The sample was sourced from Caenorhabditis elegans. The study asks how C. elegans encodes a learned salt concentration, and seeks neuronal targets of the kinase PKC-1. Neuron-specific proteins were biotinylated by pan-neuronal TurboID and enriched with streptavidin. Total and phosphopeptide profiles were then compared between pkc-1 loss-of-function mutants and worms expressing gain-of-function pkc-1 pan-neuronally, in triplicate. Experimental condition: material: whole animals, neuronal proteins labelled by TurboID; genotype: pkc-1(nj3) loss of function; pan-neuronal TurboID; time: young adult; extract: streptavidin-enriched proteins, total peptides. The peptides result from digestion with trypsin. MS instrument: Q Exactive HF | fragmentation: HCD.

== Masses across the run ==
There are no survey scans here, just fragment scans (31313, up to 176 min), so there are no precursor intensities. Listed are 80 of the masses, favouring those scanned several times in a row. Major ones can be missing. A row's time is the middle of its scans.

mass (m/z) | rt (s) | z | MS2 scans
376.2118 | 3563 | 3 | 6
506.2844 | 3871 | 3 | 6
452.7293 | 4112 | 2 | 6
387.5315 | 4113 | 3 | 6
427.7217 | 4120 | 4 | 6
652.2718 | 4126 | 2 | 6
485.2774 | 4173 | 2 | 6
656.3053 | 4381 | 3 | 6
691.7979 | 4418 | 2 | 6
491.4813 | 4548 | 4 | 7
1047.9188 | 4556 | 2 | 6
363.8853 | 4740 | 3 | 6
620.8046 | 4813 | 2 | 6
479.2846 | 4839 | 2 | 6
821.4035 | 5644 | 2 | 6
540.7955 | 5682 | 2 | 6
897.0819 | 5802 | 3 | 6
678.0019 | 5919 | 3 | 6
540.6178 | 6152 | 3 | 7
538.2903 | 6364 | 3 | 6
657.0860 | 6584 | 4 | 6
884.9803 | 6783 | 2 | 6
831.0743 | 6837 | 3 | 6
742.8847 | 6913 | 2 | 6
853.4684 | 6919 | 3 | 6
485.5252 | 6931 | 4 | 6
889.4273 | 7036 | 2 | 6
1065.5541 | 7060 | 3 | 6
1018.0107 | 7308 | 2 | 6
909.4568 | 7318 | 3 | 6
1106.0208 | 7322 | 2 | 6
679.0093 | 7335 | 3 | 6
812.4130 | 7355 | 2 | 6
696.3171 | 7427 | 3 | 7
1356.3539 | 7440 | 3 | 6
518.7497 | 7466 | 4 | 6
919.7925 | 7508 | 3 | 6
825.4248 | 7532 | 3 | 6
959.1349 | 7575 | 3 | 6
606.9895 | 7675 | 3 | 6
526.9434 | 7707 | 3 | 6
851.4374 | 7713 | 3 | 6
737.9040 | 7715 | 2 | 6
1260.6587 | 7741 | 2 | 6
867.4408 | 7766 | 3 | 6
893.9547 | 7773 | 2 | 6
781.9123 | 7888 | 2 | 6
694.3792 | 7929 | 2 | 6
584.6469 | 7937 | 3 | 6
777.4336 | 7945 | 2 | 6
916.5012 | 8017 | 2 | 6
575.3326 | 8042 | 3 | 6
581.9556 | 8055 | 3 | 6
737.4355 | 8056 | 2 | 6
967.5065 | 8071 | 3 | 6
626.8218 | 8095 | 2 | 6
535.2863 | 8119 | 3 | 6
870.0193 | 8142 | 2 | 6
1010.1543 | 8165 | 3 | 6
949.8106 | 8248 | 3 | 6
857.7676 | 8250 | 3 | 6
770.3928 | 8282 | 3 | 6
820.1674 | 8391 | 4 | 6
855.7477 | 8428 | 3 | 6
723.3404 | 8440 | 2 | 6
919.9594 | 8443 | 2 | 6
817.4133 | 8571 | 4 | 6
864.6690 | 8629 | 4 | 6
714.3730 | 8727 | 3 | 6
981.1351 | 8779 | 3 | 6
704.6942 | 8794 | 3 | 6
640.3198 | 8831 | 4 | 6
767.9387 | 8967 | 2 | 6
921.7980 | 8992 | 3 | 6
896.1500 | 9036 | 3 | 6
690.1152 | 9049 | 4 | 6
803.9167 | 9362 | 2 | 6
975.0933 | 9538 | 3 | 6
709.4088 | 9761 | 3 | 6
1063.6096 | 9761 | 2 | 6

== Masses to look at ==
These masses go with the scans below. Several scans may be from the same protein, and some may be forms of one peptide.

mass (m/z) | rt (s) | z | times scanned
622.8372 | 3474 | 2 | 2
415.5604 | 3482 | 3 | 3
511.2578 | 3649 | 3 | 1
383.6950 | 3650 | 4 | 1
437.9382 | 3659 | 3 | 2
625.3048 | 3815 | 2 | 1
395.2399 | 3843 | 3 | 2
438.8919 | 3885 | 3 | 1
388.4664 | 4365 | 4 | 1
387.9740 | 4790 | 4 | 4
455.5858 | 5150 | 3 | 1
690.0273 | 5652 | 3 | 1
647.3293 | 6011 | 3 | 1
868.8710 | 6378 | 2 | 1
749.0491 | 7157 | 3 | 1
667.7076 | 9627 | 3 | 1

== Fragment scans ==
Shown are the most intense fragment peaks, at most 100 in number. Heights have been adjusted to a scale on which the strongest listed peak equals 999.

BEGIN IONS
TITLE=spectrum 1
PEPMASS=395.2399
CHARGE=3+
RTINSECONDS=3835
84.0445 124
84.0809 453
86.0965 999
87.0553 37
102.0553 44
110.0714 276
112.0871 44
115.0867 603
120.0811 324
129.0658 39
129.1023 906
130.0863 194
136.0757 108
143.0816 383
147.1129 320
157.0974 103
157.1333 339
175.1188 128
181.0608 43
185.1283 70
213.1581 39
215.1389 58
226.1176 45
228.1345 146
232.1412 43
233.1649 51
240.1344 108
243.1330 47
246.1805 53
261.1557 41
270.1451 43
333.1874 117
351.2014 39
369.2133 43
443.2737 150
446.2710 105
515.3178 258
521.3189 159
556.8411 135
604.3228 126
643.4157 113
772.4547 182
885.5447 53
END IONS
What each peak is:
147.1129 y1
246.1805 y2
515.3178 y5
643.4157 y6
772.4547 y7
885.5447 y8
443.2737 y8(2+)
521.3189 y10(2+)
556.8411 y11(2+)
143.0816 b2
129.1023 y1-H2O
130.0863 y1-NH3
115.0867 a2
129.0658 internal AG
157.0974 internal GV
213.1581 internal VL
215.1389 internal LE-CO
228.1345 internal AGV
243.1330 internal LE
270.1451 internal PAT
369.2133 internal PATV
84.0445 immonium E-H2O
84.0809 immonium K-NH3
86.0965 immonium L/I
102.0553 immonium E
Sequence: AAGVLEKPATVK
Probability correct: 99%
From: Small ribosomal subunit protein uS19 (rps-15, Q9XVP0)

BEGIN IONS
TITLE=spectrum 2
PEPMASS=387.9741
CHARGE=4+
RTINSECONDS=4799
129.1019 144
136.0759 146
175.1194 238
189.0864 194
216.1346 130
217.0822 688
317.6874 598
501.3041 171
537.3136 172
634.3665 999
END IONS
What each peak is:
175.1194 y1
537.3136 y4
634.3665 y5
317.6874 y5(2+)
216.1346 b2
501.3041 b5
189.0864 internal SE-CO
217.0822 internal SE
Sequence: SKVSVVSEVPFSKR
Probability correct: 90%
From: Large ribosomal subunit protein eL22 (rpl-22, P52819)

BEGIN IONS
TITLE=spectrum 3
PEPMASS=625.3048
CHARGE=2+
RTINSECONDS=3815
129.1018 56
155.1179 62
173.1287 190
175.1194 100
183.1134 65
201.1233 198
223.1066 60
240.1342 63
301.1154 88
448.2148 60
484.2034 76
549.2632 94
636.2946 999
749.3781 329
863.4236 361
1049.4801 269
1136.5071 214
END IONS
What each peak is:
175.1194 y1
448.2148 y4
549.2632 y5
636.2946 y6
749.3781 y7
863.4236 y8
1049.4801 y10
1136.5071 y11
201.1233 b2
183.1134 b2-H2O
240.1342 b3-H2O
484.2034 b5-NH3
173.1287 a2
301.1154 internal GEN
Sequence: LSGENISTSGER
Probability correct: 99%
From: Calponin-homology (CH) domain-containing protein (cpn-3, O01542)

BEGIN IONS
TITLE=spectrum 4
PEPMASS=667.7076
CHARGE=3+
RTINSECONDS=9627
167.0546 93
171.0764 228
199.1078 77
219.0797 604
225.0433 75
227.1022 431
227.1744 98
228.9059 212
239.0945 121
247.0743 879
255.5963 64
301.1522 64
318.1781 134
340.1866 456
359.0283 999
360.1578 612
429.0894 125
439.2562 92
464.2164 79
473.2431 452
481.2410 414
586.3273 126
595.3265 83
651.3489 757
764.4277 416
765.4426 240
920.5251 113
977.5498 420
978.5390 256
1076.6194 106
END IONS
What each peak is:
318.1781 y3
481.2410 y4
651.3489 y6
764.4277 y7
920.5251 y9
977.5498 y10
1076.6194 y11
247.0743 b2
360.1578 b3
473.2431 b4
586.3273 b5
301.1522 y3-NH3
464.2164 y4-NH3
219.0797 a2
199.1078 internal PE-CO
227.1022 internal PE
227.1744 internal II
340.1866 internal LPE
439.2562 internal PELV
Sequence: DMIILPELVGGVIGIYNGK
Probability correct: 99%
From: Small ribosomal subunit protein uS19 (rps-15, Q9XVP0)

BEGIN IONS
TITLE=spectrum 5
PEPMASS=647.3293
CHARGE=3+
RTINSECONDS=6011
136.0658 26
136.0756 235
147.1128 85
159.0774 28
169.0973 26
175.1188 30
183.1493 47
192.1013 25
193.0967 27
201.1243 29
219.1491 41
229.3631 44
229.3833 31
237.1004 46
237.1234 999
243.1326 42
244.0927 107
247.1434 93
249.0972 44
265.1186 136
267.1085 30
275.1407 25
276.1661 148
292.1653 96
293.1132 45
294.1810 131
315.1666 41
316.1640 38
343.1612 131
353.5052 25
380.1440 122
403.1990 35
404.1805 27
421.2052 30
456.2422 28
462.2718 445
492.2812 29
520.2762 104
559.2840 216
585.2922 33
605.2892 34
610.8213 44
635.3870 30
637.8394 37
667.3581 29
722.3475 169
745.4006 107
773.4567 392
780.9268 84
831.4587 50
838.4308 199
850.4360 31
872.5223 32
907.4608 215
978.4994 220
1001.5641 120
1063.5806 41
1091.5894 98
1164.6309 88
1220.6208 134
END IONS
What each peak is:
175.1188 y1
276.1661 y2
559.2840 y5
722.3475 y6
850.4360 y7
907.4608 y8
978.4994 y9
1091.5894 y10
1220.6208 y11
610.8213 y11(2+)
667.3581 y12(2+)
745.4006 y14(2+)
780.9268 y15(2+)
838.4308 y16(2+)
265.1186 b2
380.1440 b3
237.1234 a2
243.1326 internal IE
244.0927 internal DAG
292.1653 internal KY
343.1612 internal DAGV
136.0756 immonium Y
Sequence: TYDAGVIELAGKYPGETR
Probability correct: 99%
From: Transthyretin-like protein 2 (ttr-2, P34500)

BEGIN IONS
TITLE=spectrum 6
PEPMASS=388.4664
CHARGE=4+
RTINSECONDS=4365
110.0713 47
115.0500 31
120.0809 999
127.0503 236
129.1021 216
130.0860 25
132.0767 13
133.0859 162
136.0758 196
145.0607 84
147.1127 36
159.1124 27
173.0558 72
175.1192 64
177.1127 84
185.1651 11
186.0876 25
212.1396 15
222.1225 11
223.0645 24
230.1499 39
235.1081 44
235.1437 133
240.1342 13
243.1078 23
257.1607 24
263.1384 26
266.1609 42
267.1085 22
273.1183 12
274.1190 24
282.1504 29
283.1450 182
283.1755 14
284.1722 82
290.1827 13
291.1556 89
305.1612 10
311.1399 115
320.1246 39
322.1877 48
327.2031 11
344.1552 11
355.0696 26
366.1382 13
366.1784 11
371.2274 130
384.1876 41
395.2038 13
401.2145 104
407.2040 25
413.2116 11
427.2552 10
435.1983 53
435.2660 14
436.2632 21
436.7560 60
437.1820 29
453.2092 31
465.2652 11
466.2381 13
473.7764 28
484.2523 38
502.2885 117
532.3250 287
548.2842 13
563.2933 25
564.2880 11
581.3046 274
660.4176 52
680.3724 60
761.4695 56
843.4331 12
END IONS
What each peak is:
175.1192 y1
322.1877 y2
532.3250 y4
660.4176 y5
761.4695 y6
473.7764 y8(2+)
502.2885 y9(2+)
257.1607 b2
401.2145 b4
548.2842 b5
305.1612 y2-NH3
436.2632 y7-H2O(2+)
436.7560 y7-NH3(2+)
465.2652 y8-NH3(2+)
240.1342 b2-NH3
120.0809 b2-H2O(2+)
384.1876 b4-NH3
243.1078 internal GGQ
273.1183 internal QSG
327.2031 internal TKP
344.1552 internal GGQT
Sequence: KQSGFGGQTKPIFR
Probability correct: 99%
From: Large ribosomal subunit protein eL42 (rpl-36A, P48166)
Apparently also in the isolation window: GDFYVPAEHK (3+), giving y1 147.1127, b2 173.0558, y2 284.1722, b3 320.1246, y3 413.2116, y4 484.2523, y5 581.3046, y6 680.3724, y7 843.4331

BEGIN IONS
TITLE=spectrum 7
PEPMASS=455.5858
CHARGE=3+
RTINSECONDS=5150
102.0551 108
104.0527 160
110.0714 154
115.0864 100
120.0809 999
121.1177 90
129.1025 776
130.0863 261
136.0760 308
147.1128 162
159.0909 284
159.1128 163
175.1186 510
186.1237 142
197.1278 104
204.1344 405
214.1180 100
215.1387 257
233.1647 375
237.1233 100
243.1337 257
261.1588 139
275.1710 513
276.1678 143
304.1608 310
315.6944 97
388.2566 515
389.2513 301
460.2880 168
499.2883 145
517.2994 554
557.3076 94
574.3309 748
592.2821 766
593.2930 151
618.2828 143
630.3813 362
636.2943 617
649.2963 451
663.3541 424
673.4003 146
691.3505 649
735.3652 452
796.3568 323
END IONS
What each peak is:
147.1128 y1
204.1344 y2
275.1710 y3
388.2566 y4
517.2994 y5
630.3813 y6
315.6944 y6(2+)
636.2943 b6
735.3652 b7
129.1025 y1-H2O
130.0863 y1-NH3
186.1237 y2-H2O
499.2883 y5-H2O
618.2828 b6-H2O
102.0551 immonium E
136.0760 immonium Y
Sequence: KTYDAGVIELAGK
Probability correct: 99%
From: Transthyretin-like protein 2 (ttr-2, P34500)

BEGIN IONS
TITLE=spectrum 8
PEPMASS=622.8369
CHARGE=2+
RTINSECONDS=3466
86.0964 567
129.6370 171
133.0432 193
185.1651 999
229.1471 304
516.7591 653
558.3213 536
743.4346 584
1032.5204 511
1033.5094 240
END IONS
What each peak is:
558.3213 y6
743.4346 y8
1032.5204 y10
516.7591 y10(2+)
185.1651 a2
86.0964 immonium L/I
133.0432 immonium C(cam)
Sequence: LVC[Carbamidomethyl]EGKPASGVK
Probability correct: 90%
From: Transthyretin-like protein 2 (ttr-2, P34500)

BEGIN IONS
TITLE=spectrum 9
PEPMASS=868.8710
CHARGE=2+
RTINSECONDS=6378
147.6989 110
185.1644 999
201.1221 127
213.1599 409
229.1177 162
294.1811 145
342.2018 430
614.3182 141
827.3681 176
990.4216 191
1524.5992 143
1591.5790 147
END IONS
What each peak is:
294.1811 y2
827.3681 y7
990.4216 y8
1524.5992 y12
213.1599 b2
342.2018 b3
185.1644 a2
201.1221 internal VE-CO
229.1177 internal VE
Sequence: LVEMNC[Carbamidomethyl]YEDASMFK
Probability correct: 90%
From: Translationally-controlled tumor protein homolog (tct-1, Q93573)

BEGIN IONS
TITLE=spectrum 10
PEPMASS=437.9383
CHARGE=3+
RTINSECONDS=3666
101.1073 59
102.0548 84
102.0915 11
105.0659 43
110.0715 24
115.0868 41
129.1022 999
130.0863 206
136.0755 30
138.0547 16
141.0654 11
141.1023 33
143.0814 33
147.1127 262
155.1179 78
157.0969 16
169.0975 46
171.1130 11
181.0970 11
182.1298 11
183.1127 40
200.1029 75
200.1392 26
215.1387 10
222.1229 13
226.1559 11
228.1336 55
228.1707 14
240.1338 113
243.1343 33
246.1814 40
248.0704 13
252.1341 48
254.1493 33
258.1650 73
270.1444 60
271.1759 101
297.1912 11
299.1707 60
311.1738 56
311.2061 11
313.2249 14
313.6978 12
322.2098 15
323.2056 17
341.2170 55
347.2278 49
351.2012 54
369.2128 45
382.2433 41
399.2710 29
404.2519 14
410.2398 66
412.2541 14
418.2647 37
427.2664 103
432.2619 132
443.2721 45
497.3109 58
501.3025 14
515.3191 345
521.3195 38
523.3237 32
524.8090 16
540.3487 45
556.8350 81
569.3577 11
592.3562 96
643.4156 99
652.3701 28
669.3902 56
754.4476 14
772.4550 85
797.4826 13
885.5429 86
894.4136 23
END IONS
Relative to scan 1, this peptide measures about 128.10 Da heavier. The peaks in common include scan 1's y2, y5, y6, y7, y8, y8(2+), y10(2+) and y11(2+). Shifted by that mass: that scan's b2 to 271.1759 (b3 here).
What each peak is:
147.1127 y1
246.1814 y2
347.2278 y3
418.2647 y4
515.3191 y5
258.1650 y5(2+)
643.4156 y6
322.2098 y6(2+)
772.4550 y7
885.5429 y8
443.2721 y8(2+)
521.3195 y10(2+)
556.8350 y11(2+)
592.3562 y12(2+)
200.1392 b2
271.1759 b3
427.2664 b5
540.3487 b6
669.3902 b7
797.4826 b8
129.1022 y1-H2O
130.0863 y1-NH3
228.1707 y2-H2O
497.3109 y5-H2O
313.6978 y6-NH3(2+)
754.4476 y7-H2O
182.1298 b2-H2O
183.1127 b2-NH3
254.1493 b3-NH3
311.1738 b4-NH3
410.2398 b5-NH3
523.3237 b6-NH3
652.3701 b7-NH3
524.8090 b11-H2O(2+)
101.1073 a1
399.2710 a5
432.2619 precursor-NH3(3+)
115.0868 internal AA-CO
141.1023 internal PA-CO
143.0814 internal AA
157.0969 internal GV
169.0975 internal PA
200.1029 internal AAG
215.1387 internal LE-CO
226.1559 internal KP
228.1336 internal AGV
243.1343 internal LE
252.1341 internal PAT-H2O
270.1444 internal PAT
297.1912 internal KPA
299.1707 internal AAGV
341.2170 internal AGVL
369.2128 internal PATV
102.0548 immonium E
Sequence: KAAGVLEKPATVK
Probability correct: 99%
From: Small ribosomal subunit protein uS19 (rps-15, Q9XVP0)

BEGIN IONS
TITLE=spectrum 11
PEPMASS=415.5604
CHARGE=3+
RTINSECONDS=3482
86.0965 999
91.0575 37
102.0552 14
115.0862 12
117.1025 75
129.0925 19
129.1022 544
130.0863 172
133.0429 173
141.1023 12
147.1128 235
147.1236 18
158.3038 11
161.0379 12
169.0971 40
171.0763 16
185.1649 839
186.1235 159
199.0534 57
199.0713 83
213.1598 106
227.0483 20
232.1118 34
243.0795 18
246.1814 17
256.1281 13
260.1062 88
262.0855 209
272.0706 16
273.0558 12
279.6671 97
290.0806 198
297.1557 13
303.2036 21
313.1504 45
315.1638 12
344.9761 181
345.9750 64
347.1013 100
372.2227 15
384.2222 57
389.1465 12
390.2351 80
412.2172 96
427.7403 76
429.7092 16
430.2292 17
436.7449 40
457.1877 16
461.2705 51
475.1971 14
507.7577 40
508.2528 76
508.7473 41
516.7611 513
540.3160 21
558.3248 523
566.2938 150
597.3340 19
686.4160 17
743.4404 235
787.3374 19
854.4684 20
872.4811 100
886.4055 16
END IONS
The same neutral mass as scan 8, in a different charge state and at about the same time. Recurring here: scan 8's y6, y8 and y10(2+).
What each peak is:
147.1128 y1
246.1814 y2
303.2036 y3
390.2351 y4
461.2705 y5
558.3248 y6
279.6671 y6(2+)
686.4160 y7
743.4404 y8
372.2227 y8(2+)
872.4811 y9
436.7449 y9(2+)
516.7611 y10(2+)
566.2938 y11(2+)
213.1598 b2
129.1022 y1-H2O
130.0863 y1-NH3
540.3160 y6-H2O
854.4684 y9-H2O
427.7403 y9-H2O(2+)
507.7577 y10-H2O(2+)
508.2528 y10-NH3(2+)
185.1649 a2
141.1023 internal PA-CO
169.0971 internal PA
186.1235 internal GK
232.1118 internal VC[Carbamidomethyl]-CO
256.1281 internal PAS
260.1062 internal VC[Carbamidomethyl]
262.0855 internal C[Carbamidomethyl]E-CO
272.0706 internal C[Carbamidomethyl]E-H2O
290.0806 internal C[Carbamidomethyl]E
297.1557 internal EGK-H2O
313.1504 internal PASG
315.1638 internal EGK
347.1013 internal C[Carbamidomethyl]EG
384.2222 internal KPAS
389.1465 internal VC[Carbamidomethyl]E
412.2172 internal EGKP
475.1971 internal C[Carbamidomethyl]EGK
86.0965 immonium L/I
102.0552 immonium E
133.0429 immonium C(cam)
Sequence: LVC[Carbamidomethyl]EGKPASGVK
Probability correct: 99%
From: Transthyretin-like protein 2 (ttr-2, P34500)

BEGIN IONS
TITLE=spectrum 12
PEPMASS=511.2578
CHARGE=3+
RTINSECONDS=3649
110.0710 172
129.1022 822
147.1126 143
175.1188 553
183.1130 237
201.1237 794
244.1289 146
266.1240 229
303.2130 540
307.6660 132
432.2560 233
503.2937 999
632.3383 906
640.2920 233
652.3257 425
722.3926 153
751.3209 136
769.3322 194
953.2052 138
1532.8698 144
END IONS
What each peak is:
175.1188 y1
303.2130 y2
432.2560 y3
503.2937 y4
632.3383 y5
652.3257 y11(2+)
307.6660 y5-H2O(2+)
640.2920 b6-H2O
769.3322 b7-H2O
201.1237 a2
244.1289 internal DK
Sequence: EVDKADELEAEKR
Probability correct: 99%
From: DUF148 domain-containing protein (CELE_Y47G6A.15, Q65XX4)

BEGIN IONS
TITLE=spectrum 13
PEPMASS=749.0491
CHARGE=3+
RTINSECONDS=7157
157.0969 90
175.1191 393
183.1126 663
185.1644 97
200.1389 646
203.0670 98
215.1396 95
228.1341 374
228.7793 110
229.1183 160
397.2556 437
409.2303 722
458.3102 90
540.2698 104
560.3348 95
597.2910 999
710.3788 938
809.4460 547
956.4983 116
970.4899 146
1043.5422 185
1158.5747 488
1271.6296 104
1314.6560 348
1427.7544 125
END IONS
What each peak is:
175.1191 y1
409.2303 y3
540.2698 y4
597.2910 y5
710.3788 y6
809.4460 y7
1043.5422 y9
1158.5747 y10
1314.6560 y12
1427.7544 y13
228.1341 b2
970.4899 b10-H2O
200.1389 a2
157.0969 internal GV
203.0670 internal DS
215.1396 internal TL
229.1183 internal ID
Sequence: QVIDSSSTLGVDSFVIGMPHR
Probability correct: 99%
From: 2-oxoglutarate dehydrogenase, mitochondrial (ogdh-1, O61199)

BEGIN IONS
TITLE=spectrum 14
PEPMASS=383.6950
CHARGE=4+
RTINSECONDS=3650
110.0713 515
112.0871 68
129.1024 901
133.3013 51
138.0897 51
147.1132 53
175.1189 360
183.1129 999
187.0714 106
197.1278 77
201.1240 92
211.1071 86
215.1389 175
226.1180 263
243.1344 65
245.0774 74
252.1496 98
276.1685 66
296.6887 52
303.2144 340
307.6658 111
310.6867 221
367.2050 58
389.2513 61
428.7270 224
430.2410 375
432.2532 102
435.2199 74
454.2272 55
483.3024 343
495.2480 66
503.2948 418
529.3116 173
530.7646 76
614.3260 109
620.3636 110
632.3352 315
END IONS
Same neutral mass as scan 12, in a different charge state and at about the same time. The peaks in common include scan 12's y1, y2, y3, y4 and y5.
What each peak is:
175.1189 y1
303.2144 y2
432.2532 y3
503.2948 y4
252.1496 y4(2+)
632.3352 y5
495.2480 y8(2+)
530.7646 y9(2+)
435.2199 y11(3+)
614.3260 y5-H2O
307.6658 y5-H2O(2+)
428.7270 y7-H2O(2+)
211.1071 b2-H2O
454.2272 b4-H2O
201.1240 a2
112.0871 immonium R-NH3
Sequence: EVDKADELEAEKR
Probability correct: 99%
From: DUF148 domain-containing protein (CELE_Y47G6A.15, Q65XX4)

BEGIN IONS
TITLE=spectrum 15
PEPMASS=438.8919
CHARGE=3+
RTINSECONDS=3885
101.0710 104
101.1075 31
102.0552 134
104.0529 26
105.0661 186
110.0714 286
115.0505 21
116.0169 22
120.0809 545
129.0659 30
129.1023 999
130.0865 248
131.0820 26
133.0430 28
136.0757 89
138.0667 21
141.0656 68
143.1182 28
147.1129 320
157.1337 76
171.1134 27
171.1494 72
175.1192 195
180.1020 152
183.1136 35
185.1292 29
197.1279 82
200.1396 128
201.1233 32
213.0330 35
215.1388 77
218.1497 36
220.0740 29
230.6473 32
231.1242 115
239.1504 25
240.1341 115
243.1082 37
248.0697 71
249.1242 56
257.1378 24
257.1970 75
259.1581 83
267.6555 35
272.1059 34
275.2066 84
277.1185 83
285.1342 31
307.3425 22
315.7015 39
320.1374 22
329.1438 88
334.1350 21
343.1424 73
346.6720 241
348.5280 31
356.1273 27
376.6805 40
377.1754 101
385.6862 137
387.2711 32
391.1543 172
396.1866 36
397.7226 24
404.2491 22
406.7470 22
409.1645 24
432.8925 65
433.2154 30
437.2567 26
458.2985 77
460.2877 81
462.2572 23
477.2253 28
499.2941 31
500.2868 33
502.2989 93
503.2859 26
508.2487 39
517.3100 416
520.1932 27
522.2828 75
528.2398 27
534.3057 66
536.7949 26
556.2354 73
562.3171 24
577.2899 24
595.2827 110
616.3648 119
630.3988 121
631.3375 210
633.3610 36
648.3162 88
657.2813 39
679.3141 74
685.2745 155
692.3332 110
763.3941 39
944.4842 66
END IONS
What each peak is:
147.1129 y1
275.2066 y2
460.2877 y4
230.6473 y4(2+)
517.3100 y5
259.1581 y5(2+)
630.3988 y6
315.7015 y6(2+)
522.2828 y9(2+)
348.5280 y9(3+)
272.1059 b2
409.1645 b3
556.2354 b4
685.2745 b5
343.1424 b5(2+)
129.1023 y1-H2O
130.0865 y1-NH3
257.1970 y2-H2O
500.2868 y5-NH3
391.1543 b3-H2O
334.1350 b5-H2O(2+)
116.0169 a1
528.2398 a4
657.2813 a5
432.8925 precursor-H2O(3+)
433.2154 precursor-NH3(3+)
243.1082 internal GGQ
101.0710 immonium Q
101.1075 immonium K
102.0552 immonium E
110.0714 immonium H
120.0809 immonium F
Sequence: C[Pyro-carbamidomethyl]KHFELGGQKK
Probability correct: 75%
From: Large ribosomal subunit protein eL42 (rpl-36A, P48166), if the peptide is right

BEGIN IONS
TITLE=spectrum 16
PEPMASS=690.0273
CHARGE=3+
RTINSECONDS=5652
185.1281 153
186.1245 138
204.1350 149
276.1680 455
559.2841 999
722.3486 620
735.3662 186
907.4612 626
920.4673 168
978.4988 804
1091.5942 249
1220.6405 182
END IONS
Against scan 5, the neutral mass is about 128.09 Da heavier. The peaks in common include scan 5's y2, y5, y6, y8, y9, y10 and y11.
What each peak is:
276.1680 y2
559.2841 y5
722.3486 y6
907.4612 y8
978.4988 y9
1091.5942 y10
1220.6405 y11
735.3662 b7
185.1281 internal LA
186.1245 internal GK
Sequence: KTYDAGVIELAGKYPGETR
Probability correct: 90%
From: Transthyretin-like protein 2 (ttr-2, P34500)

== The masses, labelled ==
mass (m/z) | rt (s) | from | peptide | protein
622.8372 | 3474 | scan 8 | LVC[Carbamidomethyl]EGKPASGVK | ttr-2
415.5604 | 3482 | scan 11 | LVC[Carbamidomethyl]EGKPASGVK | ttr-2
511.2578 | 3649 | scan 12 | EVDKADELEAEKR | DUF148 domain-containing protein (Q65XX4)
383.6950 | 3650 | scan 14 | EVDKADELEAEKR | DUF148 domain-containing protein (Q65XX4)
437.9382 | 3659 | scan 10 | KAAGVLEKPATVK | rps-15
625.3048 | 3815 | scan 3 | LSGENISTSGER | cpn-3
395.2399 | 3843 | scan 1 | AAGVLEKPATVK | rps-15
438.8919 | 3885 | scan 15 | C[Pyro-carbamidomethyl]KHFELGGQKK (uncertain) | rpl-36A, if the peptide is right
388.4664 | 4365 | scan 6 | KQSGFGGQTKPIFR | rpl-36A
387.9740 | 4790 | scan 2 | SKVSVVSEVPFSKR | rpl-22
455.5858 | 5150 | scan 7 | KTYDAGVIELAGK | ttr-2
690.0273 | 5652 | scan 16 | KTYDAGVIELAGKYPGETR | ttr-2
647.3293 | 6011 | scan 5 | TYDAGVIELAGKYPGETR | ttr-2
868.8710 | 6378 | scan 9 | LVEMNC[Carbamidomethyl]YEDASMFK | tct-1
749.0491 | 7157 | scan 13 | QVIDSSSTLGVDSFVIGMPHR | ogdh-1
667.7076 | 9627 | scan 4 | DMIILPELVGGVIGIYNGK | rps-15

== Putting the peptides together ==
- Scans 1, 4 and 10: 3 peptides of Small ribosomal subunit protein uS19 (rps-15, Q9XVP0). These scans cover residues 71-83 and 88-106 of its 151 residues.
- Scans 5, 7, 8, 11 and 16: 4 peptides of Transthyretin-like protein 2 (ttr-2, P34500). These scans cover residues 33-44 and 126-144 of its 148 residues.